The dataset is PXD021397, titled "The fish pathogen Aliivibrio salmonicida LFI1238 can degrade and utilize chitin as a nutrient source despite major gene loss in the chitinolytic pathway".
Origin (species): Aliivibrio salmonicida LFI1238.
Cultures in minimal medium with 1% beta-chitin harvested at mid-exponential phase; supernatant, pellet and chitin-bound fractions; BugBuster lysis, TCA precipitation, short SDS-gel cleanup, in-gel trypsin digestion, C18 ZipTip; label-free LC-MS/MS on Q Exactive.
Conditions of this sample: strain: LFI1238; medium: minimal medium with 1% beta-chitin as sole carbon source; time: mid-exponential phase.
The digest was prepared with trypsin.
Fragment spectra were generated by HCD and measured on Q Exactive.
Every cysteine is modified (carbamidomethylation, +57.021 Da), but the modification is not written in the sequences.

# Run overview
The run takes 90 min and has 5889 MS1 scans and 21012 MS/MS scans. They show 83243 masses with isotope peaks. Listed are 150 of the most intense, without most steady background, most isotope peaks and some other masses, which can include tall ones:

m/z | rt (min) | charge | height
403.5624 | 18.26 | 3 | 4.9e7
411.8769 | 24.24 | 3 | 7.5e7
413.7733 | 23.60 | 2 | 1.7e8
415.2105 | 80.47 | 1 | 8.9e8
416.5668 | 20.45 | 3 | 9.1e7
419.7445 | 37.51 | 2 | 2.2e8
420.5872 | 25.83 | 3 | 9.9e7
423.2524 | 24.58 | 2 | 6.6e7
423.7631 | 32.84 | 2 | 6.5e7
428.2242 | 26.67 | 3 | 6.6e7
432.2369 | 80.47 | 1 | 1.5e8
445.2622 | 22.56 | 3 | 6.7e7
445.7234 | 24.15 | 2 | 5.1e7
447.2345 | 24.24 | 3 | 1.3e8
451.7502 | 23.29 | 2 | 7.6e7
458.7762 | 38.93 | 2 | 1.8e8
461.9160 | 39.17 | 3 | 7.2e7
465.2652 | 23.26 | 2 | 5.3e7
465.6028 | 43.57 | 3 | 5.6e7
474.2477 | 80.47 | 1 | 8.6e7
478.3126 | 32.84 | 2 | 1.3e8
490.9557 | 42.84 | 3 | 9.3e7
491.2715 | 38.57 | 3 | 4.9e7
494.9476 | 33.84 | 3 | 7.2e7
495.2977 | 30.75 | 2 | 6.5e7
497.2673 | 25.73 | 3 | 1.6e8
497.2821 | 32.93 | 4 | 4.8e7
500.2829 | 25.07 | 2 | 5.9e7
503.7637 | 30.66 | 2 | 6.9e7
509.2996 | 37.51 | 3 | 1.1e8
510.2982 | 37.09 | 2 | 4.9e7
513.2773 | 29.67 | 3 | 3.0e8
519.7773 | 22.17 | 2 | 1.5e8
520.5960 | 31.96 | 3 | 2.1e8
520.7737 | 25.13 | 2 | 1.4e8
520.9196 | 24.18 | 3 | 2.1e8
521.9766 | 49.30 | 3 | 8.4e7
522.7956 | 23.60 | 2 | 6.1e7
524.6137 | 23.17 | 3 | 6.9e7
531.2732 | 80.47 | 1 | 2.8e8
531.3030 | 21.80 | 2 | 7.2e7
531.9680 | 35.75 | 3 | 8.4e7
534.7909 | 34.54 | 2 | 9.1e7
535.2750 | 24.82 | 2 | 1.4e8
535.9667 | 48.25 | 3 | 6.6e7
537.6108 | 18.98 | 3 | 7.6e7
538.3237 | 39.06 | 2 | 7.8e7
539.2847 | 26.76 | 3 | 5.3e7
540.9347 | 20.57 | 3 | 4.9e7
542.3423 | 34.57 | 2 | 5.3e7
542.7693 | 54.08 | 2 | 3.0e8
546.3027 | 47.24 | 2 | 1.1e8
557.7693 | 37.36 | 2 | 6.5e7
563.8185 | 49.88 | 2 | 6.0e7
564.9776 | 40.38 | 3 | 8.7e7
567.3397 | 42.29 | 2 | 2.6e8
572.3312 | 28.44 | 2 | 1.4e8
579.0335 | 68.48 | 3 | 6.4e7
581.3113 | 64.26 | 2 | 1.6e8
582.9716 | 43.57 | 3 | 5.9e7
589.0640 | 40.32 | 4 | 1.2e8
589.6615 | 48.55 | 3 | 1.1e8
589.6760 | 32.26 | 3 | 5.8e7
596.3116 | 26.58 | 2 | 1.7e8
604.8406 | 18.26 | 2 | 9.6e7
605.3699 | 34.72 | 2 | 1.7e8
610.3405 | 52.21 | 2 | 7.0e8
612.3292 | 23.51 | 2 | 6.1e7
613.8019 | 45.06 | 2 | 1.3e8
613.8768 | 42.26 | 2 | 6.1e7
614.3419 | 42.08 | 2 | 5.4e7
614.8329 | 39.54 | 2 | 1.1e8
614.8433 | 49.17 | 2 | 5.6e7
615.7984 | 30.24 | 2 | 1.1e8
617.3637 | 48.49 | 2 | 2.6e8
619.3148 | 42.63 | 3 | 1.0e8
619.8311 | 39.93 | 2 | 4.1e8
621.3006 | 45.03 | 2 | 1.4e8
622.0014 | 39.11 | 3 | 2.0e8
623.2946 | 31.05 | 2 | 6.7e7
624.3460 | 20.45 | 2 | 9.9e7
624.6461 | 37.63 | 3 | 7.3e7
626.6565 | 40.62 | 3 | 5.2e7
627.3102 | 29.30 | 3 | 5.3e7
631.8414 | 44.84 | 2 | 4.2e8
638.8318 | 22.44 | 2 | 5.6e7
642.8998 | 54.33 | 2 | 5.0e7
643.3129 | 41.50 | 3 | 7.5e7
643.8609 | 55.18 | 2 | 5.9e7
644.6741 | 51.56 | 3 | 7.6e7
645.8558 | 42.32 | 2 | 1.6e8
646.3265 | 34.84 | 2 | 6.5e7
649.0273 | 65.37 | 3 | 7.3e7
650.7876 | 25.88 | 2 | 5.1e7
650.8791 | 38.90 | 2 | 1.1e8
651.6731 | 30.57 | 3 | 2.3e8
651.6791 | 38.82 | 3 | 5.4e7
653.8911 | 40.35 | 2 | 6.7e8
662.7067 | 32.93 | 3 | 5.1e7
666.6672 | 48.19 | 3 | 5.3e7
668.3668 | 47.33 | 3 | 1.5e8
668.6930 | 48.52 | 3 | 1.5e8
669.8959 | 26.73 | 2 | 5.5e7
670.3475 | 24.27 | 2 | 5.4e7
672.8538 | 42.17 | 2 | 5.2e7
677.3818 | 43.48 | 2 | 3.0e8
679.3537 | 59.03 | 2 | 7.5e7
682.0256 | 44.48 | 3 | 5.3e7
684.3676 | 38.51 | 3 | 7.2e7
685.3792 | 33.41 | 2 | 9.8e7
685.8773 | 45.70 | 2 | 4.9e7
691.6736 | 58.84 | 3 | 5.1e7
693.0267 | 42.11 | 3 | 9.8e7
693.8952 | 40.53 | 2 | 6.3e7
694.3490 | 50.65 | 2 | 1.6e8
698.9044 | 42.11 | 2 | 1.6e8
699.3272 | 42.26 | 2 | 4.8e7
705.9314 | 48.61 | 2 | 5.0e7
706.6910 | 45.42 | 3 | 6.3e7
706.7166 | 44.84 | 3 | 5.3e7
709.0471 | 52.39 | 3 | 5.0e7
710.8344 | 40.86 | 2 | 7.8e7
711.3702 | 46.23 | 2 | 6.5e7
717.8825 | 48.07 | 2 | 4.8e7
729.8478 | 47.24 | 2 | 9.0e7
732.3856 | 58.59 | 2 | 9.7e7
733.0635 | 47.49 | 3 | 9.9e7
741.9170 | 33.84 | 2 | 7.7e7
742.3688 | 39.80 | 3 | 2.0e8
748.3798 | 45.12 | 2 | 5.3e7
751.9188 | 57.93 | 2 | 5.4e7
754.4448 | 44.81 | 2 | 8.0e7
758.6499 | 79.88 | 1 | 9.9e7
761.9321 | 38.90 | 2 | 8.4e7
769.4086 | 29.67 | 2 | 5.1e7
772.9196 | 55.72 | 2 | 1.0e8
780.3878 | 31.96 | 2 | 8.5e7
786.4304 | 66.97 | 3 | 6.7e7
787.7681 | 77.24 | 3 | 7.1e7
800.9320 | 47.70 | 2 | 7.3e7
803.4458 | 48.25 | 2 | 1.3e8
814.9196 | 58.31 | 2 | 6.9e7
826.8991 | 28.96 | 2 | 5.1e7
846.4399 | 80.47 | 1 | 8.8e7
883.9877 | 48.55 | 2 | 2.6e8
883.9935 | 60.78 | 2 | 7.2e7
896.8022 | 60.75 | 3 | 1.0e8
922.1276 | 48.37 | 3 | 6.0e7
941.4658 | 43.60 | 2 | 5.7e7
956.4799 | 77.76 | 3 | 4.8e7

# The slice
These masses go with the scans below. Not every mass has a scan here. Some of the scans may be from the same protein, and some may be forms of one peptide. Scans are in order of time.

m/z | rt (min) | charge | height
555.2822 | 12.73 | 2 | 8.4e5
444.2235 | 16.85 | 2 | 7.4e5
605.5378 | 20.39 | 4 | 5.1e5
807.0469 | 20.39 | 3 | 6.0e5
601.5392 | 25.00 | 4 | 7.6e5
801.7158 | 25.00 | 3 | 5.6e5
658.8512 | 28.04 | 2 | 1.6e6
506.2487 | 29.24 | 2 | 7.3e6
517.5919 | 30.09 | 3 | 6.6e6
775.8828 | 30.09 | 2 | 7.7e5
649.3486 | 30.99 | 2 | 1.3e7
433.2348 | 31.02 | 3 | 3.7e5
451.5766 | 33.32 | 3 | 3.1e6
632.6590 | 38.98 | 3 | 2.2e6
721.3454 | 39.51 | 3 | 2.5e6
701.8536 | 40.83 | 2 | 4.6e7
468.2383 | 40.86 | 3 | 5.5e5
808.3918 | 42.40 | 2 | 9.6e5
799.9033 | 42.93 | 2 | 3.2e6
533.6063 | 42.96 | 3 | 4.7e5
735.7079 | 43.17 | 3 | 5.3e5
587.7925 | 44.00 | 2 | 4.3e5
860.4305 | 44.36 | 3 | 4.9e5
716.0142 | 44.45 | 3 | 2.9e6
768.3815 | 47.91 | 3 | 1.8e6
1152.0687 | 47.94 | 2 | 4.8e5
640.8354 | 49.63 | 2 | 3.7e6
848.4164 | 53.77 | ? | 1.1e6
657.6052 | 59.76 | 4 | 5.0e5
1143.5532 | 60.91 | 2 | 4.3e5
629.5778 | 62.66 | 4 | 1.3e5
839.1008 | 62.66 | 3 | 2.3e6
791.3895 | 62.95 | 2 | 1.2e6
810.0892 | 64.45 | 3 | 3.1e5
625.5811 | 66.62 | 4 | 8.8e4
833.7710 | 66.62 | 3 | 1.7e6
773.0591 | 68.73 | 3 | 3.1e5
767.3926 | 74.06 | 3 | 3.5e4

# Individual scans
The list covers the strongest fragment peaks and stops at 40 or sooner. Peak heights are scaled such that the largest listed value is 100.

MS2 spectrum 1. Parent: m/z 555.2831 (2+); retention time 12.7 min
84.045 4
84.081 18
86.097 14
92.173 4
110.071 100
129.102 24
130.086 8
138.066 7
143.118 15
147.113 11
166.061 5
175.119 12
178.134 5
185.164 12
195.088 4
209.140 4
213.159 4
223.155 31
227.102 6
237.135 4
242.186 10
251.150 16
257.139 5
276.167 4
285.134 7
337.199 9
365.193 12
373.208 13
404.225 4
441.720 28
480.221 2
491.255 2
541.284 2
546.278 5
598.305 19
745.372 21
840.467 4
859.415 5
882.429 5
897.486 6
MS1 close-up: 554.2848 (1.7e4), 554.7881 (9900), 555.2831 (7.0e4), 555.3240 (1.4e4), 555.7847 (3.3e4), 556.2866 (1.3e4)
First choice: AGVHFGHQTR 90%; alternatively HINDVGTPEK 5%
More than one peptide fits the precursor and some of the fragments.
Ions assigned for the leading candidate: immonium Q-17 at 84.05; immonium H at 110.07; y1 at 175.12; int GH at 195.09; int VH-28 at 209.14; int VH at 237.14; int HF-28 at 257.14; y2 at 276.17; int HF at 285.13; a4 at 337.20; b4 at 365.19; y3 at 404.23; y7^2+ at 441.72; y8^2+ at 491.26; y4 at 541.28; precursor-18^2+ at 546.28; y5 at 598.31; y6 at 745.37; y7 at 882.43

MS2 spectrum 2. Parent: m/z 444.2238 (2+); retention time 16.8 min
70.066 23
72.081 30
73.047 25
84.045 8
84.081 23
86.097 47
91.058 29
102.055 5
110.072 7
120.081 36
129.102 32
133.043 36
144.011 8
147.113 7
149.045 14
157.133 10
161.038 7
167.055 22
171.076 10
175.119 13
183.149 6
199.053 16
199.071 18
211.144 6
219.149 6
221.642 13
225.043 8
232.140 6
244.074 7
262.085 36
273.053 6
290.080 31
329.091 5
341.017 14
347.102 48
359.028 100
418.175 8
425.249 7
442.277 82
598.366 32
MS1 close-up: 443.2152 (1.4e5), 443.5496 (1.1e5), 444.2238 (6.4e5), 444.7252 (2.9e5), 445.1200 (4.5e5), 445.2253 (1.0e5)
First choice: CEGVPLGR 99%
Ions assigned: immonium P at 70.07; immonium V at 72.08; immonium E-18 at 84.05; immonium L/I at 86.10; immonium E at 102.06; a1 at 133.04; y1 at 175.12; int PL-28 at 183.15; int PL at 211.14; y4^2+ at 221.64; y2 at 232.14; a2 at 262.09; b2 at 290.08; b3-18 at 329.09; b3 at 347.10; y4-17 at 425.25; y4 at 442.28; y6 at 598.37

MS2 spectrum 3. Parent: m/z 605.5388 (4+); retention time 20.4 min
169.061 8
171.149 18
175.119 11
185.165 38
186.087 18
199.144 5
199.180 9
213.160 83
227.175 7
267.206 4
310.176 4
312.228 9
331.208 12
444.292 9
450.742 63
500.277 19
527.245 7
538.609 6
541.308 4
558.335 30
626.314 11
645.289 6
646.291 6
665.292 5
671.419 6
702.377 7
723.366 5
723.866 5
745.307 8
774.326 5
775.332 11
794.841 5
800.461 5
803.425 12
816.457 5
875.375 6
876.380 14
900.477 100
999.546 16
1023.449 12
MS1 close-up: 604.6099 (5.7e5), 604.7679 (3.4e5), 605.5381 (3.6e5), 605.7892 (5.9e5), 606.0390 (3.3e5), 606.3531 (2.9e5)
First choice: VVDDNHNYKNDTGM(ox)ELNLGVR 90%
Ions assigned: a2 at 171.15; y1 at 175.12; b2 at 199.14; y3 at 331.21; y4 at 444.29; y18^4+ at 527.25; y5-17 at 541.31; y5 at 558.34; y6 at 671.42; y7 at 800.46
Further peaks fit a co-eluting peptide: VLVPTQEAVQK (2+), giving b2 at 213.16; b3 at 312.23; y6 at 702.38; y7 at 803.43; y8 at 900.48; y9 at 999.55

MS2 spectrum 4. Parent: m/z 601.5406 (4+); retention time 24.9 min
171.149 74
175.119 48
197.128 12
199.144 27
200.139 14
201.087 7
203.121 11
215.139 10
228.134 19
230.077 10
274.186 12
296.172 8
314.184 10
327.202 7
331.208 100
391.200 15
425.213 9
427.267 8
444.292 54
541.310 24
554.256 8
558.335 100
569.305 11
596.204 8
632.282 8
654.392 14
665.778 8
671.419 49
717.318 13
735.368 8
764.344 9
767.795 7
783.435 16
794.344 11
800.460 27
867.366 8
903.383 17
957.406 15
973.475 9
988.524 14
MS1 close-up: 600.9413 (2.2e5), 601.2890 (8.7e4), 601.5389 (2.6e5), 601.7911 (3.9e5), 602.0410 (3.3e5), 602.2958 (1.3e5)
Relative to scan 3, the neutral mass is about 15.99 Da lighter. Shared peaks include that scan's b2, y1, y3, y4, y5, y6 and y7.
First choice: VVDDNHNYKNDTGMELNLGVR 99%
Ions assigned: a2 at 171.15; y1 at 175.12; b2 at 199.14; int LN-28 at 200.14; int LN at 228.13; int DN at 230.08; y2 at 274.19; y3-17 at 314.18; y3 at 331.21; y4-17 at 427.27; y4 at 444.29; y5-17 at 541.31; y5 at 558.34; y6-17 at 654.39; y6 at 671.42; y7-17 at 783.44; b7 at 794.34; y7 at 800.46; b8 at 957.41; y9 at 988.52

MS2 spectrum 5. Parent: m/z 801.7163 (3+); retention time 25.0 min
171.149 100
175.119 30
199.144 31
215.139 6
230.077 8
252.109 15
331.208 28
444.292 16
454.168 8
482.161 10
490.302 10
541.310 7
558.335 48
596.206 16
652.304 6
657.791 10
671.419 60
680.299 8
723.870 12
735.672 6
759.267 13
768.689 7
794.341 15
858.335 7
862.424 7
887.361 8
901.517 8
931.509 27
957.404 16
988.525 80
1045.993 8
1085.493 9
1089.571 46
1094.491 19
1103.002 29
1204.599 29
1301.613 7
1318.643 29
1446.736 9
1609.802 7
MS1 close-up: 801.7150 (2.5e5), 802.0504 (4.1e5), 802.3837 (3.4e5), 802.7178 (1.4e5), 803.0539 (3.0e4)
Same neutral mass as scan 4, at another charge and at about the same time. Recurring here: scan 4's b7, b8, y1, y3, y4, y5, y6 and y9.
First choice: VVDDNHNYKNDTGMELNLGVR 99%
Ions assigned: a2 at 171.15; y1 at 175.12; b2 at 199.14; int DN at 230.08; int NH at 252.11; y3 at 331.21; y4 at 444.29; int DDNH at 482.16; y5-17 at 541.31; y5 at 558.34; a6 at 652.30; b11^2+ at 657.79; y6 at 671.42; b6 at 680.30; y13^2+ at 723.87; y19^3+ at 735.67; y20^3+ at 768.69; b7 at 794.34; y15^2+ at 862.42; y8 at 931.51; b8 at 957.40; y9 at 988.53; b9 at 1085.49; y10 at 1089.57; y19-17^2+ at 1094.49; y19^2+ at 1103.00; y11 at 1204.60; y12-17 at 1301.61; y12 at 1318.64; y13 at 1446.74; y14 at 1609.80

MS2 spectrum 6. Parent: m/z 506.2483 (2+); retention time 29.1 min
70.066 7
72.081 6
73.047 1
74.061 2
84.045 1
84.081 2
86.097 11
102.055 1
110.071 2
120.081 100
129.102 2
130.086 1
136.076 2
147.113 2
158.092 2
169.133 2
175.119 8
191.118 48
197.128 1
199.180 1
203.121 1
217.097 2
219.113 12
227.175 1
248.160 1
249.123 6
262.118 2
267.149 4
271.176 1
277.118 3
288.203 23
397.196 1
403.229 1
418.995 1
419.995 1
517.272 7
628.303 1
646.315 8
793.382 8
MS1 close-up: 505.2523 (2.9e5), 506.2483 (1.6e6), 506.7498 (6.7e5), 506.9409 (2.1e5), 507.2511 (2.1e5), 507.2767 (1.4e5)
First choice: AFFENDLR 99%
Ions assigned: immonium E-18 at 84.05; immonium L/I at 86.10; immonium E at 102.06; immonium F at 120.08; y1-17 at 158.09; y1 at 175.12; a2 at 191.12; b2 at 219.11; int FE-28 at 249.12; y2-17 at 271.18; int FE at 277.12; y2 at 288.20; y6^2+ at 397.20; y3 at 403.23; y4 at 517.27; y5-18 at 628.30; y5 at 646.32; y6 at 793.38

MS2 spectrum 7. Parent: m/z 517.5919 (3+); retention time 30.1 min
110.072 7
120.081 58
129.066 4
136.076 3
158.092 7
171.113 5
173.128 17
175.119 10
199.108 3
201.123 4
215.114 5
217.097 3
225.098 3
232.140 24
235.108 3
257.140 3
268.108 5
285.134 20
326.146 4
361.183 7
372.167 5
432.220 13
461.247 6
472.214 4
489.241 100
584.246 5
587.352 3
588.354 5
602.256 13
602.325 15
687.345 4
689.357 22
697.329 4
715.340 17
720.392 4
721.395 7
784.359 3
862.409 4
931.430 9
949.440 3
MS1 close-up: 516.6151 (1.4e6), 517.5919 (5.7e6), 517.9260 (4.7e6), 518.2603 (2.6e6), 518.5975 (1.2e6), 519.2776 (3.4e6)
First choice: FHSTELFSIGAEGR 99%
Ions assigned: immonium H at 110.07; immonium F at 120.08; int GA at 129.07; y1-17 at 158.09; int IG at 171.11; int SI-28 at 173.13; y1 at 175.12; int SI at 201.12; y2-17 at 215.11; int FS-18 at 217.10; int HS at 225.10; y2 at 232.14; int FS at 235.11; a2 at 257.14; b2 at 285.13; int HST at 326.15; y3 at 361.18; b3 at 372.17; y4 at 432.22; y5-17 at 472.21; y5 at 489.24; b5-18 at 584.25; b5 at 602.26; y6 at 602.33; a6 at 687.35; y7 at 689.36; b6-18 at 697.33; b6 at 715.34; b7 at 862.41; b8-18 at 931.43; b8 at 949.44

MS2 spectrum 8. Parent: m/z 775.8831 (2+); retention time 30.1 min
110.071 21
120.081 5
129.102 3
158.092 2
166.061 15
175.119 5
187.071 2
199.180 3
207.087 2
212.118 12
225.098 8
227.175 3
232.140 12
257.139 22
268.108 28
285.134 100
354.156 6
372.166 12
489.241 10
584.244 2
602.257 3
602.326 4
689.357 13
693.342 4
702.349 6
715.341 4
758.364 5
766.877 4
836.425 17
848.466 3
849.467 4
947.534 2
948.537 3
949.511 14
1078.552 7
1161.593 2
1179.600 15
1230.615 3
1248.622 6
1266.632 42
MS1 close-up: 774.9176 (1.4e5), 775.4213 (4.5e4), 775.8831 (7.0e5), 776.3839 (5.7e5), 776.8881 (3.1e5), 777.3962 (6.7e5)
Same neutral mass as scan 7, at another charge and at about the same time. Recurring here: scan 7's b3, b5, b6, y1, y2, y5, y6 and y7.
First choice: FHSTELFSIGAEGR 99%
Ions assigned: immonium H at 110.07; immonium F at 120.08; y1-17 at 158.09; y1 at 175.12; int EG at 187.07; int HS-18 at 207.09; int HS at 225.10; y2 at 232.14; a2 at 257.14; b2 at 285.13; b3-18 at 354.16; b3 at 372.17; y5 at 489.24; b5-18 at 584.24; b5 at 602.26; y6 at 602.33; y7 at 689.36; y13-18^2+ at 693.34; y13^2+ at 702.35; b6 at 715.34; precursor-18^2+ at 766.88; y8 at 836.43; y9 at 949.51; y10 at 1078.55; y11-18 at 1161.59; y11 at 1179.60; y12-18 at 1248.62; y12 at 1266.63

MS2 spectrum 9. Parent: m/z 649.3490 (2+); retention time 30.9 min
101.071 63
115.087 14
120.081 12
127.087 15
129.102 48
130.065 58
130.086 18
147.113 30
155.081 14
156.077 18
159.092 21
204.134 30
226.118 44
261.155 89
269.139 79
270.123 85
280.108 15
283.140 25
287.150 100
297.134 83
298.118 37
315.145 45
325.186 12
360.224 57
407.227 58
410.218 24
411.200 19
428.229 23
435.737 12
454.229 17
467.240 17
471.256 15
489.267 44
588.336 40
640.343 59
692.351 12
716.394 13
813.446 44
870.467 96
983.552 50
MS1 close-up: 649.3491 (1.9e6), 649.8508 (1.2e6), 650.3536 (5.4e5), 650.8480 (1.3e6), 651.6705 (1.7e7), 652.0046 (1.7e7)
First choice: QWLGPQVEVGGK 99%
Ions assigned: a1 at 101.07; int GP-28 at 127.09; y1-18 at 129.10; y1-17 at 130.09; y1 at 147.11; int GP at 155.08; immonium W at 159.09; y2 at 204.13; int PQ at 226.12; y3 at 261.16; int GPQ at 283.14; a2 at 287.15; b2-18 at 297.13; b2-17 at 298.12; b2 at 315.15; int PQV at 325.19; y4 at 360.22; y8^2+ at 407.23; b3-18 at 410.22; b3-17 at 411.20; b3 at 428.23; y9^2+ at 435.74; int PQVE at 454.23; b4-18 at 467.24; y5-18 at 471.26; y5 at 489.27; y6 at 588.34; precursor-18^2+ at 640.34; b6-18 at 692.35; y7 at 716.39; y8 at 813.45; y9 at 870.47; y10 at 983.55

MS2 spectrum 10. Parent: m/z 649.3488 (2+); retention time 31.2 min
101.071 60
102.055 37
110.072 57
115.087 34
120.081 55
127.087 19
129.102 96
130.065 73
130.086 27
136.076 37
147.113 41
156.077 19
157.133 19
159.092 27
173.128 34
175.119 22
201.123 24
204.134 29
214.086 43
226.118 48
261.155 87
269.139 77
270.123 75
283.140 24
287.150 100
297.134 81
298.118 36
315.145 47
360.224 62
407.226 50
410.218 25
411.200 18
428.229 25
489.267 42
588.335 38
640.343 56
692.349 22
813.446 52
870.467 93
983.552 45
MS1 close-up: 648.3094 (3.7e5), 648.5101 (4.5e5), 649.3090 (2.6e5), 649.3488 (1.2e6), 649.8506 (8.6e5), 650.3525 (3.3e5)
The same precursor as scan 9 and at about the same time. Recurring here: that scan's y3, y4, y5, y6, y8, y8^2+, y9 and y10.
First choice: QWLGPQVEVGGK 99%
Ions assigned: a1 at 101.07; immonium E at 102.06; y1-18 at 129.10; y1-17 at 130.09; y1 at 147.11; immonium W at 159.09; y2 at 204.13; int PQ at 226.12; y3 at 261.16; int GPQ at 283.14; a2 at 287.15; b2-18 at 297.13; b2-17 at 298.12; b2 at 315.15; y4 at 360.22; y8^2+ at 407.23; b3-18 at 410.22; b3-17 at 411.20; b3 at 428.23; y5 at 489.27; y6 at 588.34; precursor-18^2+ at 640.34; b6-18 at 692.35; y8 at 813.45; y9 at 870.47; y10 at 983.55

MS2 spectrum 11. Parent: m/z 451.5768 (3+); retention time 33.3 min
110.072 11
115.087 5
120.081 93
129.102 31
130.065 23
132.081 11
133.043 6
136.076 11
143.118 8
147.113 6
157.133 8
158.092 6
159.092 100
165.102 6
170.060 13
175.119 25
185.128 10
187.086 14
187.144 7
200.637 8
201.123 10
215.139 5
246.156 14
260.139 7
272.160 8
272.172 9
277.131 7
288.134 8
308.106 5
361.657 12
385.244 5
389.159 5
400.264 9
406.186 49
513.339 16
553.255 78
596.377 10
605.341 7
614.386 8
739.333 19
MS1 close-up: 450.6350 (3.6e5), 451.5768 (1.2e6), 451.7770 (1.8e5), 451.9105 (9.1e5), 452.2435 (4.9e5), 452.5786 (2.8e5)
First choice: KTLGLTWFCAR 99%
Ions assigned: immonium F at 120.08; immonium C(cam) at 133.04; y1-17 at 158.09; immonium W at 159.09; y1 at 175.12; int TL-28 at 187.14; int TL at 215.14; y2 at 246.16; int TW-28 at 260.14; int TLG at 272.16; y4^2+ at 277.13; int TW at 288.13; int FC at 308.11; y5-17^2+ at 361.66; int TLGL at 385.24; y3-17 at 389.16; y3 at 406.19; b5 at 513.34; y4 at 553.26; b6-18 at 596.38; b6 at 614.39; y5 at 739.33

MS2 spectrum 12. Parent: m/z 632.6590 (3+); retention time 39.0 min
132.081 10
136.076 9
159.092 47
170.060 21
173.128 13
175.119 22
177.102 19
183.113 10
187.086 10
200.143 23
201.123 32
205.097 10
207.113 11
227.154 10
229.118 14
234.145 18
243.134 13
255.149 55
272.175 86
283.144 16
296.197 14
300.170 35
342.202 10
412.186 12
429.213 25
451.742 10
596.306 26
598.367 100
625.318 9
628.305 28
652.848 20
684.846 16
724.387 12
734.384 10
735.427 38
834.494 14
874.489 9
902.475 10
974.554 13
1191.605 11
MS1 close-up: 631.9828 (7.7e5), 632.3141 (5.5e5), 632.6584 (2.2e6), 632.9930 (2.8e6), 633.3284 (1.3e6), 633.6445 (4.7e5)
First choice: WLEVLGCGM(ox)VHPNVLR 99%
Ions assigned: immonium W at 159.09; y1 at 175.12; int EV-28 at 201.12; int EV at 229.12; int LE at 243.13; a2 at 272.18; b2 at 300.17; int LEV at 342.20; b3 at 429.21; y11-64^2+ at 596.31; y5 at 598.37; y11^2+ at 628.31; y12-64^2+ at 652.85; y12^2+ at 684.85; y13^2+ at 734.38; y6 at 735.43; y7 at 834.49; y9-64 at 974.55; y11-64 at 1191.61

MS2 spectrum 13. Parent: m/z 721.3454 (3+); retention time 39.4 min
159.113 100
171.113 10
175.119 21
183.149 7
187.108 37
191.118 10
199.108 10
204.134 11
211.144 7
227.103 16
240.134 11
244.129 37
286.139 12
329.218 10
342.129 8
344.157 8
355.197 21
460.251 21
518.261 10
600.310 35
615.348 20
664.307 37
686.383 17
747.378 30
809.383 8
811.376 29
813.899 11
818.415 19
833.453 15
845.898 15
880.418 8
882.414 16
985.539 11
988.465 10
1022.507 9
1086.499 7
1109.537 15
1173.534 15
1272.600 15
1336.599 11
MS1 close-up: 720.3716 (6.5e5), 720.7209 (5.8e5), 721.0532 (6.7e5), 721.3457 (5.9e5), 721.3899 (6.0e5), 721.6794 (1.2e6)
First choice: SVGIDPEKYSGFAFGM(ox)GVER 99%
Ions assigned: a2 at 159.11; int GI at 171.11; y1 at 175.12; b2 at 187.11; int PE-28 at 199.11; int PE at 227.10; b3 at 244.13; int GID at 286.14; int DPE at 342.13; int PEK at 355.20; y4 at 460.25; int PEKY at 518.26; y6-64 at 600.31; y6 at 664.31; y7-64 at 747.38; y7 at 811.38; y15-64^2+ at 813.90; y8-64 at 818.42; y15^2+ at 845.90; y8 at 882.41; y18^2+ at 988.47; y10-64 at 1022.51; y10 at 1086.50; y11-64 at 1109.54; y11 at 1173.53; y12-64 at 1272.60; y12 at 1336.60

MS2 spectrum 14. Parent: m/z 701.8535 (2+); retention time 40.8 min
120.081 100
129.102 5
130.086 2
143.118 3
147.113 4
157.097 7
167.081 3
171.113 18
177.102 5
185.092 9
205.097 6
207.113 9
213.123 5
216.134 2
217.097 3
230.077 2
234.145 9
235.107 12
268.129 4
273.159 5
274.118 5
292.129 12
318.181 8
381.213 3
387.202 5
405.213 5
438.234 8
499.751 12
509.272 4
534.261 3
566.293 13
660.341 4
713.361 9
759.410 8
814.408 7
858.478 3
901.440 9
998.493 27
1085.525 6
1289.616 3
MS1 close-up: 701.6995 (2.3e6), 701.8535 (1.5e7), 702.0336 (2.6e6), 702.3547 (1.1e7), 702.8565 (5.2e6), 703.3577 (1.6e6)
First choice: IGFSPSTFGAGFSK 99%
Ions assigned: immonium F at 120.08; y1-18 at 129.10; y1-17 at 130.09; a2 at 143.12; y1 at 147.11; int SP-28 at 157.10; int SP-18 at 167.08; b2 at 171.11; int GF-28 at 177.10; int SP at 185.09; int GF at 205.10; int FS-28 at 207.11; y2-18 at 216.13; int FS-18 at 217.10; y2 at 234.15; int FS at 235.11; int GFS-18 at 274.12; int GFS at 292.13; b3 at 318.18; y3 at 381.21; b4-18 at 387.20; b4 at 405.21; y4 at 438.23; y10^2+ at 499.75; y5 at 509.27; y11-18^2+ at 534.26; y6 at 566.29; y7 at 713.36; y8 at 814.41; y9 at 901.44; y10 at 998.49; y11 at 1085.53; y13 at 1289.62

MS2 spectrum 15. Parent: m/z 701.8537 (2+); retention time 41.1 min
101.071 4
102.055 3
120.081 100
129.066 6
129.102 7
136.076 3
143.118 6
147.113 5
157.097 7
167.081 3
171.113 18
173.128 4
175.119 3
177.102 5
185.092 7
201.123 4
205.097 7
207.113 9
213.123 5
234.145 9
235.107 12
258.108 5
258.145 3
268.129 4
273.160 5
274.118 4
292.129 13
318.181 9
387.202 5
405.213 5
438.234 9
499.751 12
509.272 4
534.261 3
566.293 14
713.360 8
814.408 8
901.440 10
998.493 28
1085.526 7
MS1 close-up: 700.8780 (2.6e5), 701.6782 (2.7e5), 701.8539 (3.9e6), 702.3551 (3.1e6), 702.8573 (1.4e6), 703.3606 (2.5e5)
The same precursor as scan 14 and at about the same time. The peaks in common include that scan's y5, y6, y7, y8, y9, y10, y10^2+ and y11.
First choice: IGFSPSTFGAGFSK 99%
Ions assigned: int GA-28 at 101.07; immonium F at 120.08; int GA at 129.07; y1-18 at 129.10; a2 at 143.12; y1 at 147.11; int SP-28 at 157.10; int SP-18 at 167.08; b2 at 171.11; int GF-28 at 177.10; int SP at 185.09; int GF at 205.10; int FS-28 at 207.11; y2 at 234.15; int FS at 235.11; int GFS-18 at 274.12; int GFS at 292.13; b3 at 318.18; b4-18 at 387.20; b4 at 405.21; y4 at 438.23; y10^2+ at 499.75; y5 at 509.27; y11-18^2+ at 534.26; y6 at 566.29; y7 at 713.36; y8 at 814.41; y9 at 901.44; y10 at 998.49; y11 at 1085.53

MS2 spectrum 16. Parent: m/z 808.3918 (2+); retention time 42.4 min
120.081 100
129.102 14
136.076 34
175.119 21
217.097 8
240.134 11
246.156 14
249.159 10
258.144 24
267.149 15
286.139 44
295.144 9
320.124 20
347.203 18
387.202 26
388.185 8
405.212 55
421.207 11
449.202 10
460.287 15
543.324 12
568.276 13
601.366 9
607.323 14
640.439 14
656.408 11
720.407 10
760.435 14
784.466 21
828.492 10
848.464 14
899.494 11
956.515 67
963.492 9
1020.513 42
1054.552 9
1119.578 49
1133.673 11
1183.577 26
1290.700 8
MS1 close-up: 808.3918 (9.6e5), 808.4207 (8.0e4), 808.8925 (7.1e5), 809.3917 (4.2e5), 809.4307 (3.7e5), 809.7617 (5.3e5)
First choice: FN(deam)GLYGDQLM(ox)LTAR 98%
Ions assigned: immonium F at 120.08; immonium Y at 136.08; y1 at 175.12; y2 at 246.16; int N(deam)GL at 286.14; b3 at 320.12; y3 at 347.20; int N(deam)GLY at 449.20; y4 at 460.29; y5-64 at 543.32; y5 at 607.32; y6-64 at 656.41; y6 at 720.41; y7-64 at 784.47; y7 at 848.46; y8-64 at 899.49; y9-64 at 956.52; y8 at 963.49; y9 at 1020.51; y10-64 at 1119.58; y10 at 1183.58

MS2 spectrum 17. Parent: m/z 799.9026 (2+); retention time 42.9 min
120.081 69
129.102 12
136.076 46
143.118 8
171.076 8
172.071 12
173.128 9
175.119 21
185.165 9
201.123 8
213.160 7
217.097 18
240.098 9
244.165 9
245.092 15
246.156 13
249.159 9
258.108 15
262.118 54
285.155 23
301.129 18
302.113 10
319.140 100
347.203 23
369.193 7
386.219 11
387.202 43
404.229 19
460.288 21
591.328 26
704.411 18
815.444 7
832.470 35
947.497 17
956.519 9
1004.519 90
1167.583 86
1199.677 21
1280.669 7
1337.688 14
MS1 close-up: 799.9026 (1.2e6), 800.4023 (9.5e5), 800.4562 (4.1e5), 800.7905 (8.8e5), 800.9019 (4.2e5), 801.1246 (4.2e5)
Relative to scan 16, this peptide measures about 16.98 Da lighter. Recurring here: that scan's y1, y2, y3 and y4.
First choice: FNGLYGDQLMLTAR 99%
Ions assigned: immonium F at 120.08; immonium Y at 136.08; int NG at 172.07; y1 at 175.12; b2-17 at 245.09; y2 at 246.16; b2 at 262.12; int NGL at 285.16; b3-18 at 301.13; b3-17 at 302.11; b3 at 319.14; y3 at 347.20; y4 at 460.29; y5 at 591.33; y6 at 704.41; y7-17 at 815.44; y7 at 832.47; y8 at 947.50; y9 at 1004.52; y10 at 1167.58; y11 at 1280.67; y12 at 1337.69

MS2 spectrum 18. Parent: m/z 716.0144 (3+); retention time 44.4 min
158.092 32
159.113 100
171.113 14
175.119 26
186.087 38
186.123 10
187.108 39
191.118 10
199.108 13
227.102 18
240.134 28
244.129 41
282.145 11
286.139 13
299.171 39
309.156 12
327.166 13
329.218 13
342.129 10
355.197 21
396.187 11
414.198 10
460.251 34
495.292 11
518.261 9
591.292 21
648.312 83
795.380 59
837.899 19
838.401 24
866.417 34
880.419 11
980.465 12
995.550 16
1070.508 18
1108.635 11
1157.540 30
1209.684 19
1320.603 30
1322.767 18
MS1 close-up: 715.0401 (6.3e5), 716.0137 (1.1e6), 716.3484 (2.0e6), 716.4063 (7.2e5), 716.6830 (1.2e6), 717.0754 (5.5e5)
Relative to scan 13, this peptide measures about 15.99 Da lighter. Recurring here: that scan's b2, b3, y1 and y4. Shifted by that mass: scan 13's y6 to 648.31, y7 to 795.38, y8 to 866.42, y10 to 1070.51, y11 to 1157.54.
First choice: SVGIDPEKYSGFAFGMGVER 99%
Ions assigned: y1-17 at 158.09; a2 at 159.11; int GI at 171.11; y1 at 175.12; b2 at 187.11; int PE-28 at 199.11; int PE at 227.10; b3 at 244.13; int GID at 286.14; int DPE at 342.13; int PEK at 355.20; y4 at 460.25; int PEKY at 518.26; y5 at 591.29; y6 at 648.31; y7 at 795.38; y15^2+ at 837.90; y15^2+ iso1 at 838.40; y8 at 866.42; y18^2+ at 980.47; y10 at 1070.51; y11 at 1157.54; y12 at 1320.60
Further peaks fit a co-eluting peptide: NAIPTQSILTITSNVVYGKK (3+), giving b2 at 186.09; b3 at 299.17; y4 at 495.29; y9 at 995.55; y10 at 1108.64; y11 at 1209.68; y12 at 1322.77

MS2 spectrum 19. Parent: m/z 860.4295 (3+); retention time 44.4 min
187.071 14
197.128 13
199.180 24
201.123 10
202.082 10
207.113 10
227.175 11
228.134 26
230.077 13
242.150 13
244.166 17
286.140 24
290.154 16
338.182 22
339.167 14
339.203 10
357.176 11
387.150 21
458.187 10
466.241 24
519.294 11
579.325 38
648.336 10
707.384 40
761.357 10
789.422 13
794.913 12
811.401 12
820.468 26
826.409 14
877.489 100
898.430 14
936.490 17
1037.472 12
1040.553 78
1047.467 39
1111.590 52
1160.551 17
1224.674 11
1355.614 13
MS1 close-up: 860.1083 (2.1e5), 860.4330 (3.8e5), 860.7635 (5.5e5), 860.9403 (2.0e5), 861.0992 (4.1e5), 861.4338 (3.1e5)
First choice: FKSN(deam)GIYSPSSDALAYGLQLQYR 90%
Ions assigned: int DA at 187.07; int LQ at 242.15; int N(deam)GI at 286.14; y2 at 338.18; int PSSD at 387.15; int PSSDA at 458.19; y3 at 466.24; y4 at 579.33; b6 at 648.34; y5 at 707.38; b7 at 811.40; y6 at 820.47; y7 at 877.49; b8 at 898.43; y8 at 1040.55; y9 at 1111.59; y10 at 1224.67; b13 at 1355.61

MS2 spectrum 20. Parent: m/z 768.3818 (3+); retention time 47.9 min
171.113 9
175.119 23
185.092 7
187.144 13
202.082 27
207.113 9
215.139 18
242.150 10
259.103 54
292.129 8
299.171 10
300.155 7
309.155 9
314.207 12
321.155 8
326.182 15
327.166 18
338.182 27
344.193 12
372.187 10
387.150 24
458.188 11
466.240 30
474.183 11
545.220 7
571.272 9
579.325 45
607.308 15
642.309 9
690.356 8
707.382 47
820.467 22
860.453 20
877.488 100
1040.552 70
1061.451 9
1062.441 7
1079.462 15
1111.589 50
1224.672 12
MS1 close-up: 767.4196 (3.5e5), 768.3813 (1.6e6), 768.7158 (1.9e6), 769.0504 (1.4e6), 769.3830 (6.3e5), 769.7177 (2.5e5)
Compared with scan 19, this peptide measures about 276.14 Da lighter. The peaks in common include that scan's y3, y4, y5, y6, y7, y8, y9 and y10. Moved by the same mass: scan 19's b6 to 372.19 (b4 here), b13 to 1079.46 (b11 here).
First choice: SNGIYSPSSDALAYGLQLQYR 99%
Ions assigned: int GI at 171.11; y1 at 175.12; int SP at 185.09; b2 at 202.08; int LQ at 242.15; b3 at 259.10; int QY at 292.13; int GLQ at 299.17; int DAL at 300.16; y2-17 at 321.16; y2 at 338.18; a4 at 344.19; b4 at 372.19; int PSSD at 387.15; int PSSDA at 458.19; y3 at 466.24; int PSSDAL at 571.27; y4 at 579.33; y5-17 at 690.36; y5 at 707.38; y6 at 820.47; y7-17 at 860.45; y7 at 877.49; y8 at 1040.55; b11-18 at 1061.45; b11-17 at 1062.44; b11 at 1079.46; y9 at 1111.59; y10 at 1224.67

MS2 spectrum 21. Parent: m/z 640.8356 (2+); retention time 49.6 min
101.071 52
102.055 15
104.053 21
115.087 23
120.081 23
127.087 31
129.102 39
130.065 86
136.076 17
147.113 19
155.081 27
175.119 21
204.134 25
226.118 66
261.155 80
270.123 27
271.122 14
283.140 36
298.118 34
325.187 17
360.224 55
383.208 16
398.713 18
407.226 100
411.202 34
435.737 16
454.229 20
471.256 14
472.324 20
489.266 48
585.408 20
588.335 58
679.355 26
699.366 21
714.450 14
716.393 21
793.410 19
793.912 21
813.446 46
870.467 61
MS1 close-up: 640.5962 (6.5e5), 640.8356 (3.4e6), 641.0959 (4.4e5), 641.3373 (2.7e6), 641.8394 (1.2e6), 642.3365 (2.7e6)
Against scan 10, the neutral mass is about 17.03 Da lighter. Shared peaks include scan 10's y2, y3, y4, y5, y6, y8, y8^2+ and y9. Moved by the same mass: scan 10's b2 to 298.12, b3 to 411.20.
First choice: (pyro)-QWLGPQVEVGGK 99%
Ions assigned: immonium Q at 101.07; immonium E at 102.06; int GP-28 at 127.09; y1-18 at 129.10; y1 at 147.11; int GP at 155.08; y2 at 204.13; int PQ at 226.12; y3 at 261.16; a2 at 270.12; int GPQ at 283.14; b2 at 298.12; int PQV at 325.19; y4 at 360.22; a3 at 383.21; y8-17^2+ at 398.71; y8^2+ at 407.23; b3 at 411.20; y9^2+ at 435.74; int PQVE at 454.23; y5-18 at 471.26; y5 at 489.27; y6 at 588.34; y7-17 at 699.37; y7 at 716.39; y8 at 813.45; y9 at 870.47

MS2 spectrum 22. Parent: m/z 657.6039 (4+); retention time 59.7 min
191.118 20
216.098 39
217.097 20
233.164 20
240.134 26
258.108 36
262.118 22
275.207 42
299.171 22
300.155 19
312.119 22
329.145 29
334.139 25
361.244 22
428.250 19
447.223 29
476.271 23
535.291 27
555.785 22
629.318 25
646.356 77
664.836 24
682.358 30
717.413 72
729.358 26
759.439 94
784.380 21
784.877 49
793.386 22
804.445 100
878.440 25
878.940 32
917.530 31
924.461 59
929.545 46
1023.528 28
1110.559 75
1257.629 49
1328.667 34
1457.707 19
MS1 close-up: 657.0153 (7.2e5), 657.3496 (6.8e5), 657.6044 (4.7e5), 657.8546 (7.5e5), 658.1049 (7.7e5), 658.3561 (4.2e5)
First choice: AKLDAFLLGLQEAFSVNQFMEKK 99%
Ions assigned: int QE at 258.11; y2 at 275.21; int GLQ at 299.17; int LDA at 300.16; int QEA at 329.15; int DAF at 334.14; b4 at 428.25; int LDAF at 447.22; y4 at 535.29; y9^2+ at 555.79; y10^2+ at 629.32; b6 at 646.36; y11^2+ at 664.84; y5 at 682.36; y12^2+ at 729.36; b7 at 759.44; y13-18^2+ at 784.38; y13-17^2+ at 784.88; y13^2+ at 793.39; y15^2+ at 878.44; y15^2+ iso1 at 878.94; y7 at 924.46; b9 at 929.55; y8 at 1023.53; y9 at 1110.56; y10 at 1257.63; y11 at 1328.67; y12 at 1457.71
Further peaks fit a co-eluting peptide: FNSFINESLLSGAIDTLK (3+), giving b2 at 262.12; y3 at 361.24; y4 at 476.27; y7 at 717.41; y8 at 804.45; y9 at 917.53

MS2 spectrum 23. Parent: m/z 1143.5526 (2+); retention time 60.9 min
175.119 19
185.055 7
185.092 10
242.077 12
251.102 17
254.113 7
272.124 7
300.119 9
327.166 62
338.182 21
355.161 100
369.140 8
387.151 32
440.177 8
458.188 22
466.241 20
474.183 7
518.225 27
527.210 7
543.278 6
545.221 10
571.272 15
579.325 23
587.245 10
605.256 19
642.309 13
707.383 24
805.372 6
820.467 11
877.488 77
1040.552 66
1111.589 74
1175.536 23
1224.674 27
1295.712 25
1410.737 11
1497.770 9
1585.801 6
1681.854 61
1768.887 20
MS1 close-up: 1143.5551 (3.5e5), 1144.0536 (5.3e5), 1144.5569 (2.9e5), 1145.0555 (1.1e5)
Against scan 20, the neutral mass is about 17.03 Da lighter. Shared peaks include that scan's y3, y4, y5, y6, y7, y8, y9 and y10. Moved by the same mass: scan 20's b2 to 185.06, b3 to 242.08, b4 to 355.16.
First choice: SN(-nh3)GIYSPSSDALAYGLQLQYR 75%; alternatively other 25%
Ions assigned: y1 at 175.12; b2 at 185.06; int SP at 185.09; b3 at 242.08; int YS at 251.10; int SPS-18 at 254.11; int SPS at 272.12; a4 at 327.17; y2 at 338.18; b4 at 355.16; int PSSD at 387.15; int PSSDA at 458.19; y3 at 466.24; b5 at 518.23; int PSSDAL at 571.27; y4 at 579.33; b6-18 at 587.25; b6 at 605.26; y5 at 707.38; y6 at 820.47; y7 at 877.49; y8 at 1040.55; y9 at 1111.59; y10 at 1224.67; y11 at 1295.71; y12 at 1410.74; y13 at 1497.77; y15 at 1681.85; y16 at 1768.89

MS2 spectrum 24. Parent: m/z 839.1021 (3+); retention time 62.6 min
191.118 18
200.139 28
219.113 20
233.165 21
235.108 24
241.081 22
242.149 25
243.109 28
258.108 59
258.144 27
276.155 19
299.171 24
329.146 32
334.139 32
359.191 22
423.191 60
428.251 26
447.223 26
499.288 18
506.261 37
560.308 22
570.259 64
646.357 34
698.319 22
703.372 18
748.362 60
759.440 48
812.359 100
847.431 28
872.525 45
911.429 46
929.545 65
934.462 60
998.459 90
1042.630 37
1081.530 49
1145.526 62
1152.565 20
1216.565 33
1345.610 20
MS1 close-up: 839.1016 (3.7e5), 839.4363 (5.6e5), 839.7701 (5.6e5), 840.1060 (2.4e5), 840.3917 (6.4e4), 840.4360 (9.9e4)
Against scan 22, the neutral mass is about 112.10 Da lighter. Shared peaks include scan 22's b4, b6, b7 and b9. Shifted by that mass: scan 22's y4 to 423.19 (y3 here), y5 to 570.26 (y4 here), y7 to 812.36 (y6 here), y8 to 911.43 (y7 here), y9 to 998.46 (y8 here).
First choice: AKLDAFLLGLQEAFSVNQFM(ox)EK 99%
Ions assigned: int AF-28 at 191.12; b2 at 200.14; int AF at 219.11; int FS at 235.11; int LQ at 242.15; int NQ at 243.11; int QE at 258.11; y2-18 at 258.14; y2 at 276.16; int GLQ at 299.17; int QEA at 329.15; int DAF at 334.14; y3-64 at 359.19; y3 at 423.19; b4 at 428.25; int LDAF at 447.22; b5 at 499.29; y4-64 at 506.26; y4 at 570.26; b6 at 646.36; y5 at 698.32; y6-64 at 748.36; b7 at 759.44; y6 at 812.36; y7-64 at 847.43; b8 at 872.53; y7 at 911.43; b9 at 929.55; y8-64 at 934.46; y8 at 998.46; b10 at 1042.63; y9-64 at 1081.53; y9 at 1145.53; y10-64 at 1152.57; y10 at 1216.57; y11 at 1345.61

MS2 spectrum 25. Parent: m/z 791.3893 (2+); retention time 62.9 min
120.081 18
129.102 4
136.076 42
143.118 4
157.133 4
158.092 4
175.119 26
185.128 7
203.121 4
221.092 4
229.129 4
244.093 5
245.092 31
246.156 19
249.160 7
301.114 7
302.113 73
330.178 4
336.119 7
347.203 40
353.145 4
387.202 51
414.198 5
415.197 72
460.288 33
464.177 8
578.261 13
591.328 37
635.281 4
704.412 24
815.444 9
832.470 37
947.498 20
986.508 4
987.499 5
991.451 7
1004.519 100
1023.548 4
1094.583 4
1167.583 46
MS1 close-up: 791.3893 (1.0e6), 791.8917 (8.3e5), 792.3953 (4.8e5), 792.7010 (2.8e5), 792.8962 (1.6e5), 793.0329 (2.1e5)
Compared with scan 17, this peptide measures about 17.03 Da lighter. Recurring here: that scan's y3, y4, y5, y6, y7, y8, y9 and y10. Moved by the same mass: that scan's b2 to 245.09, b3 to 302.11.
First choice: FN(-nh3)GLYGDQLMLTAR 75%; alternatively other 25%
Ions assigned: immonium F at 120.08; immonium Y at 136.08; y1-17 at 158.09; y1 at 175.12; int YG at 221.09; y2-17 at 229.13; int DQ at 244.09; b2 at 245.09; y2 at 246.16; int GDQ at 301.11; b3 at 302.11; y3-17 at 330.18; int YGD at 336.12; y3 at 347.20; a4 at 387.20; int GDQL at 414.20; b4 at 415.20; y4 at 460.29; int YGDQ at 464.18; b5 at 578.26; y5 at 591.33; b6 at 635.28; y6 at 704.41; y7-17 at 815.44; y7 at 832.47; y8 at 947.50; y9-18 at 986.51; y9-17 at 987.50; b9 at 991.45; y9 at 1004.52; y10 at 1167.58

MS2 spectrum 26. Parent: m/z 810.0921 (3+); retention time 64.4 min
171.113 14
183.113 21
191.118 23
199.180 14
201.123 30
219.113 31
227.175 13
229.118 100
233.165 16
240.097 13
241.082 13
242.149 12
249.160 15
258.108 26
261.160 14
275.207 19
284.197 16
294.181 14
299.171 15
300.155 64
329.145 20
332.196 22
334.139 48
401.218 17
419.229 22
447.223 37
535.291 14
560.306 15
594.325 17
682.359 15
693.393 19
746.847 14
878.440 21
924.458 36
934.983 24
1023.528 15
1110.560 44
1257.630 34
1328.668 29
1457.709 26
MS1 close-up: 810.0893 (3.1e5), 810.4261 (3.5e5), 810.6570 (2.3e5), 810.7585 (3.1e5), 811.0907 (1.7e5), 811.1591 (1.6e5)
Compared with scan 22, this peptide measures about 199.13 Da lighter. The peaks in common include that scan's y5, y7, y8, y9, y10, y11, y12 and y15^2+. Moved by the same mass: scan 22's b4 to 229.12 (b2 here), b6 to 447.22 (b4 here), b7 to 560.31 (b5 here).
First choice: LDAFLLGLQEAFSVNQFMEKK 99%
Ions assigned: int LG at 171.11; int AF-28 at 191.12; int LL-28 at 199.18; a2 at 201.12; int AF at 219.11; int LL at 227.18; b2 at 229.12; int FL-28 at 233.17; int QE-18 at 240.10; int LQ at 242.15; int QE at 258.11; int FL at 261.16; y2 at 275.21; int LLG at 284.20; int GLQ at 299.17; b3 at 300.16; int QEA at 329.15; int AFL at 332.20; int DAF at 334.14; a4 at 419.23; b4 at 447.22; y4 at 535.29; b5 at 560.31; y5 at 682.36; y15^2+ at 878.44; y7 at 924.46; y16^2+ at 934.98; y8 at 1023.53; y9 at 1110.56; y10 at 1257.63; y11 at 1328.67; y12 at 1457.71

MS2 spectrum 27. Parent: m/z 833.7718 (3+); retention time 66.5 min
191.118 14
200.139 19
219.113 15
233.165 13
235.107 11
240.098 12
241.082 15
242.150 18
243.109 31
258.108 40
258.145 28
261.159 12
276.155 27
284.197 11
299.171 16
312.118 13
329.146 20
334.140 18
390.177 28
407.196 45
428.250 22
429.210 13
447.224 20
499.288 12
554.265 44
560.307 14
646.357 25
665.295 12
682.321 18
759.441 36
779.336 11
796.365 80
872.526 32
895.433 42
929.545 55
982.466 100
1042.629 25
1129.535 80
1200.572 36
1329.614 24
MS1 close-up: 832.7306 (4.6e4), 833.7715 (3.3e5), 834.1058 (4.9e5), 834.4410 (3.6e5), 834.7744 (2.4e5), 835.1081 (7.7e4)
Compared with scan 24, this peptide measures about 15.99 Da lighter. Shared peaks include that scan's b4, b5, b6, b7, b8, b9, b10 and y2. Shifted by that mass: scan 24's y3 to 407.20, y4 to 554.27, y5 to 682.32, y6 to 796.37, y7 to 895.43.
First choice: AKLDAFLLGLQEAFSVNQFMEK 99%
Ions assigned: int AF-28 at 191.12; b2 at 200.14; int AF at 219.11; int FL-28 at 233.17; int FS at 235.11; int QE-18 at 240.10; int LQ at 242.15; int NQ at 243.11; int QE at 258.11; y2-18 at 258.15; int FL at 261.16; y2 at 276.16; int LLG at 284.20; int GLQ at 299.17; int QEA at 329.15; int DAF at 334.14; int NQF at 390.18; y3 at 407.20; b4 at 428.25; int SVNQ at 429.21; int LDAF at 447.22; b5 at 499.29; y4 at 554.27; b6 at 646.36; y5-17 at 665.30; y5 at 682.32; b7 at 759.44; y6-17 at 779.34; y6 at 796.37; b8 at 872.53; y7 at 895.43; b9 at 929.55; y8 at 982.47; b10 at 1042.63; y9 at 1129.54; y10 at 1200.57; y11 at 1329.61

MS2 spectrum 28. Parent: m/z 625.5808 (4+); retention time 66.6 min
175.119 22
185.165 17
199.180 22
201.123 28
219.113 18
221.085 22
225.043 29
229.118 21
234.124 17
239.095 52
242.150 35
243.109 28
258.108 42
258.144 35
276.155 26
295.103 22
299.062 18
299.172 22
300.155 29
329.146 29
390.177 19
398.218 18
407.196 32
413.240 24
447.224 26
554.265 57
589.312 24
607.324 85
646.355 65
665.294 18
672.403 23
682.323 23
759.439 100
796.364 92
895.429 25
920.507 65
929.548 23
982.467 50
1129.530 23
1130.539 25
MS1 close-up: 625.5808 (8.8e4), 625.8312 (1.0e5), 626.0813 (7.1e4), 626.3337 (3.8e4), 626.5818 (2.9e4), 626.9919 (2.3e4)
The same neutral mass as scan 27, at another charge and at about the same time. Recurring here: scan 27's y2, y3, y4, y5, y6, y7, y8 and y9.
First choice: AKLDAFLLGLQEAFSVNQFMEK 99%
Ions assigned: int LD-28 at 201.12; int AF at 219.11; int LD at 229.12; int LQ at 242.15; int NQ at 243.11; int QE at 258.11; y2-18 at 258.14; y2 at 276.16; int GLQ at 299.17; int LDA at 300.16; int QEA at 329.15; int NQF at 390.18; y3 at 407.20; int LDAF at 447.22; y4 at 554.27; b6 at 646.36; y5-17 at 665.29; y5 at 682.32; b7 at 759.44; y6 at 796.36; y7 at 895.43; b9 at 929.55; y8 at 982.47; y9 at 1129.53; y9 iso1 at 1130.54

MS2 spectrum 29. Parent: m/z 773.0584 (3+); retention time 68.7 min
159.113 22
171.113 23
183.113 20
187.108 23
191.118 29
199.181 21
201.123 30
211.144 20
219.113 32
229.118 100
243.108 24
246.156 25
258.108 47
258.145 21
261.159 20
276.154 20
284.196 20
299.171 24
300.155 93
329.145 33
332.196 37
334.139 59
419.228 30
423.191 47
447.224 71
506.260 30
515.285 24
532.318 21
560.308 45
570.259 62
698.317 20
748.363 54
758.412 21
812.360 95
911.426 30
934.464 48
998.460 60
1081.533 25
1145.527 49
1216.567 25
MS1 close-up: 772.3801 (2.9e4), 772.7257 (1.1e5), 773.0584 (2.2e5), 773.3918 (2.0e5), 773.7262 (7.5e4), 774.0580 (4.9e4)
First choice: LDAFLLGLQEAFSVNQFM(ox)EK as its M+1 isotope 99%
Ions assigned: int SV-28 at 159.11; int LG at 171.11; int SV at 187.11; int AF-28 at 191.12; a2 at 201.12; int AF at 219.11; b2 at 229.12; int NQ at 243.11; int QE at 258.11; y2-18 at 258.15; int FL at 261.16; y2 at 276.15; int LLG at 284.20; int GLQ at 299.17; b3 at 300.16; int QEA at 329.15; int AFL at 332.20; int DAF at 334.14; a4 at 419.23; y3 at 423.19; b4 at 447.22; y4-64 at 506.26; b5 at 560.31; y4 at 570.26; y5 at 698.32; y6-64 at 748.36; y6 at 812.36; y7 at 911.43; y8-64 at 934.46; y8 at 998.46; y9-64 at 1081.53; y9 at 1145.53; y10 at 1216.57

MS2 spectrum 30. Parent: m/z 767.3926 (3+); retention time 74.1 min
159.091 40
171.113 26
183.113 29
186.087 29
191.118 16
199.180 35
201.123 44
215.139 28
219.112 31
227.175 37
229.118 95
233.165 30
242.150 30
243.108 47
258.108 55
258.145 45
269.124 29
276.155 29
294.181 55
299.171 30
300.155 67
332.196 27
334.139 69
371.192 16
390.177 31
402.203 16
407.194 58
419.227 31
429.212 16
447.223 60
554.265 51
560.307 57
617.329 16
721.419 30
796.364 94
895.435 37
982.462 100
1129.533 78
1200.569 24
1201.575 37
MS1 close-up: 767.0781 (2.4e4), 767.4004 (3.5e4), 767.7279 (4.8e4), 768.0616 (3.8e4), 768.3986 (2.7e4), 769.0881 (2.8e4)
Relative to scan 26, this peptide measures about 128.10 Da lighter. Recurring here: that scan's b2, b3, b4 and b5. Moved by the same mass: scan 26's y4 to 407.19 (y3 here), y5 to 554.27 (y4 here), y7 to 796.36 (y6 here), y8 to 895.44 (y7 here), y9 to 982.46 (y8 here).
First choice: LDAFLLGLQEAFSVNQFMEK 99%
Ions assigned: int LG at 171.11; int AF-28 at 191.12; int LL-28 at 199.18; a2 at 201.12; int AF at 219.11; int LL at 227.18; b2 at 229.12; int LQ at 242.15; int NQ at 243.11; int QE at 258.11; y2-18 at 258.15; y4-17^2+ at 269.12; y2 at 276.16; int GLQ at 299.17; b3 at 300.16; int AFL at 332.20; int DAF at 334.14; int LQE at 371.19; int NQF at 390.18; y3 at 407.19; a4 at 419.23; b4-18 at 429.21; b4 at 447.22; y4 at 554.27; b5 at 560.31; y6 at 796.36; y7 at 895.44; y8 at 982.46; y9 at 1129.53; y10 at 1200.57

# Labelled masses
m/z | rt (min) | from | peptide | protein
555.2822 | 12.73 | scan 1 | AGVHFGHQTR | rpsB
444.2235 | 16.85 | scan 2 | CEGVPLGR | Exported protein (B6ESZ0)
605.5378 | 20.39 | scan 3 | VVDDNHNYKNDTGM(ox)ELNLGVR | Exported protein (B6EHR2)
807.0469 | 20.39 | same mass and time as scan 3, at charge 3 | VVDDNHNYKNDTGM(ox)ELNLGVR | Exported protein (B6EHR2)
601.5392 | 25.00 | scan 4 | VVDDNHNYKNDTGMELNLGVR | Exported protein (B6EHR2)
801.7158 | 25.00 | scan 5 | VVDDNHNYKNDTGMELNLGVR | Exported protein (B6EHR2)
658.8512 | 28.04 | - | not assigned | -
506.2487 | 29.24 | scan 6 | AFFENDLR | pheS
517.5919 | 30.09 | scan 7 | FHSTELFSIGAEGR | Exported protein (B6EHR2)
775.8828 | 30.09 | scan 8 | FHSTELFSIGAEGR | Exported protein (B6EHR2)
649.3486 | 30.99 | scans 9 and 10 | QWLGPQVEVGGK | Exported protein (B6EHR2)
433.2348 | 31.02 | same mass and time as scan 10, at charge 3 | QWLGPQVEVGGK | Exported protein (B6EHR2)
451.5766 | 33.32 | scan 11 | KTLGLTWFCAR | Exported protein (B6ESZ0)
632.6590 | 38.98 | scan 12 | WLEVLGCGM(ox)VHPNVLR | pheS
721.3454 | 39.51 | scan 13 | SVGIDPEKYSGFAFGM(ox)GVER | pheS
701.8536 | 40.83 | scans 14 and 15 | IGFSPSTFGAGFSK | Exported protein (B6EHR2)
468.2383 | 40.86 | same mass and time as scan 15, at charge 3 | IGFSPSTFGAGFSK | Exported protein (B6EHR2)
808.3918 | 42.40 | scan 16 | FN(deam)GLYGDQLM(ox)LTAR | Exported protein (B6EHR2)
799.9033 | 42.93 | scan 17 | FNGLYGDQLMLTAR | Exported protein (B6EHR2)
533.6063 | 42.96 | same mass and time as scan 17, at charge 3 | FNGLYGDQLMLTAR | Exported protein (B6EHR2)
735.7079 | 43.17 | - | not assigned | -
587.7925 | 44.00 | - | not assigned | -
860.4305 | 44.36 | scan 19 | FKSN(deam)GIYSPSSDALAYGLQLQYR | Exported protein (B6ESZ0)
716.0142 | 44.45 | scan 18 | SVGIDPEKYSGFAFGMGVER | pheS
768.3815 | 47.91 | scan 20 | SNGIYSPSSDALAYGLQLQYR | Exported protein (B6ESZ0)
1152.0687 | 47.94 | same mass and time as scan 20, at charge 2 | SNGIYSPSSDALAYGLQLQYR | Exported protein (B6ESZ0)
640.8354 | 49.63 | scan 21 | (pyro)-QWLGPQVEVGGK | Exported protein (B6EHR2)
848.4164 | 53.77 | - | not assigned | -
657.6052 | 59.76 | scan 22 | AKLDAFLLGLQEAFSVNQFMEKK | Exported protein (B6ESZ0)
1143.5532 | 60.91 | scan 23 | SN(-nh3)GIYSPSSDALAYGLQLQYR (uncertain) | Exported protein (B6ESZ0), if the peptide is right
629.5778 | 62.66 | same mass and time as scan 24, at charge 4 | AKLDAFLLGLQEAFSVNQFM(ox)EK | Exported protein (B6ESZ0)
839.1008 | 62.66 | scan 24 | AKLDAFLLGLQEAFSVNQFM(ox)EK | Exported protein (B6ESZ0)
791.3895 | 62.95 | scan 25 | FN(-nh3)GLYGDQLMLTAR (uncertain) | Exported protein (B6EHR2), if the peptide is right
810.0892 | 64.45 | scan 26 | LDAFLLGLQEAFSVNQFMEKK | Exported protein (B6ESZ0)
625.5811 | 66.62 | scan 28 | AKLDAFLLGLQEAFSVNQFMEK | Exported protein (B6ESZ0)
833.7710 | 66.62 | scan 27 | AKLDAFLLGLQEAFSVNQFMEK | Exported protein (B6ESZ0)
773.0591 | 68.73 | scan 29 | LDAFLLGLQEAFSVNQFM(ox)EK as its M+1 isotope | Exported protein (B6ESZ0)
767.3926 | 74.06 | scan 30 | LDAFLLGLQEAFSVNQFMEK | Exported protein (B6ESZ0)

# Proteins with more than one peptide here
- Scans 2, 11, 19, 20, 22, 24, 26, 27, 28, 29 and 30: 8 peptides of Exported protein (VSAL_p840_19, B6ESZ0). These scans cover residues 69-101 and 129-159 of its 165 residues. Scan 23 may belong here too.
- Scans 3, 4, 5, 7, 8, 9, 10, 14, 15, 16, 17 and 21: 5 peptides of Exported protein (VSAL_I2039, B6EHR2). These scans cover residues 42-55, 101-133 and 153-180 of its 183 residues. Scan 25 may belong here too.
- Scans 6, 12, 13 and 18: 3 peptides of Phenylalanine--tRNA ligase alpha subunit (pheS, B6EN08). These scans cover residues 266-301 and 314-321 of its 327 residues.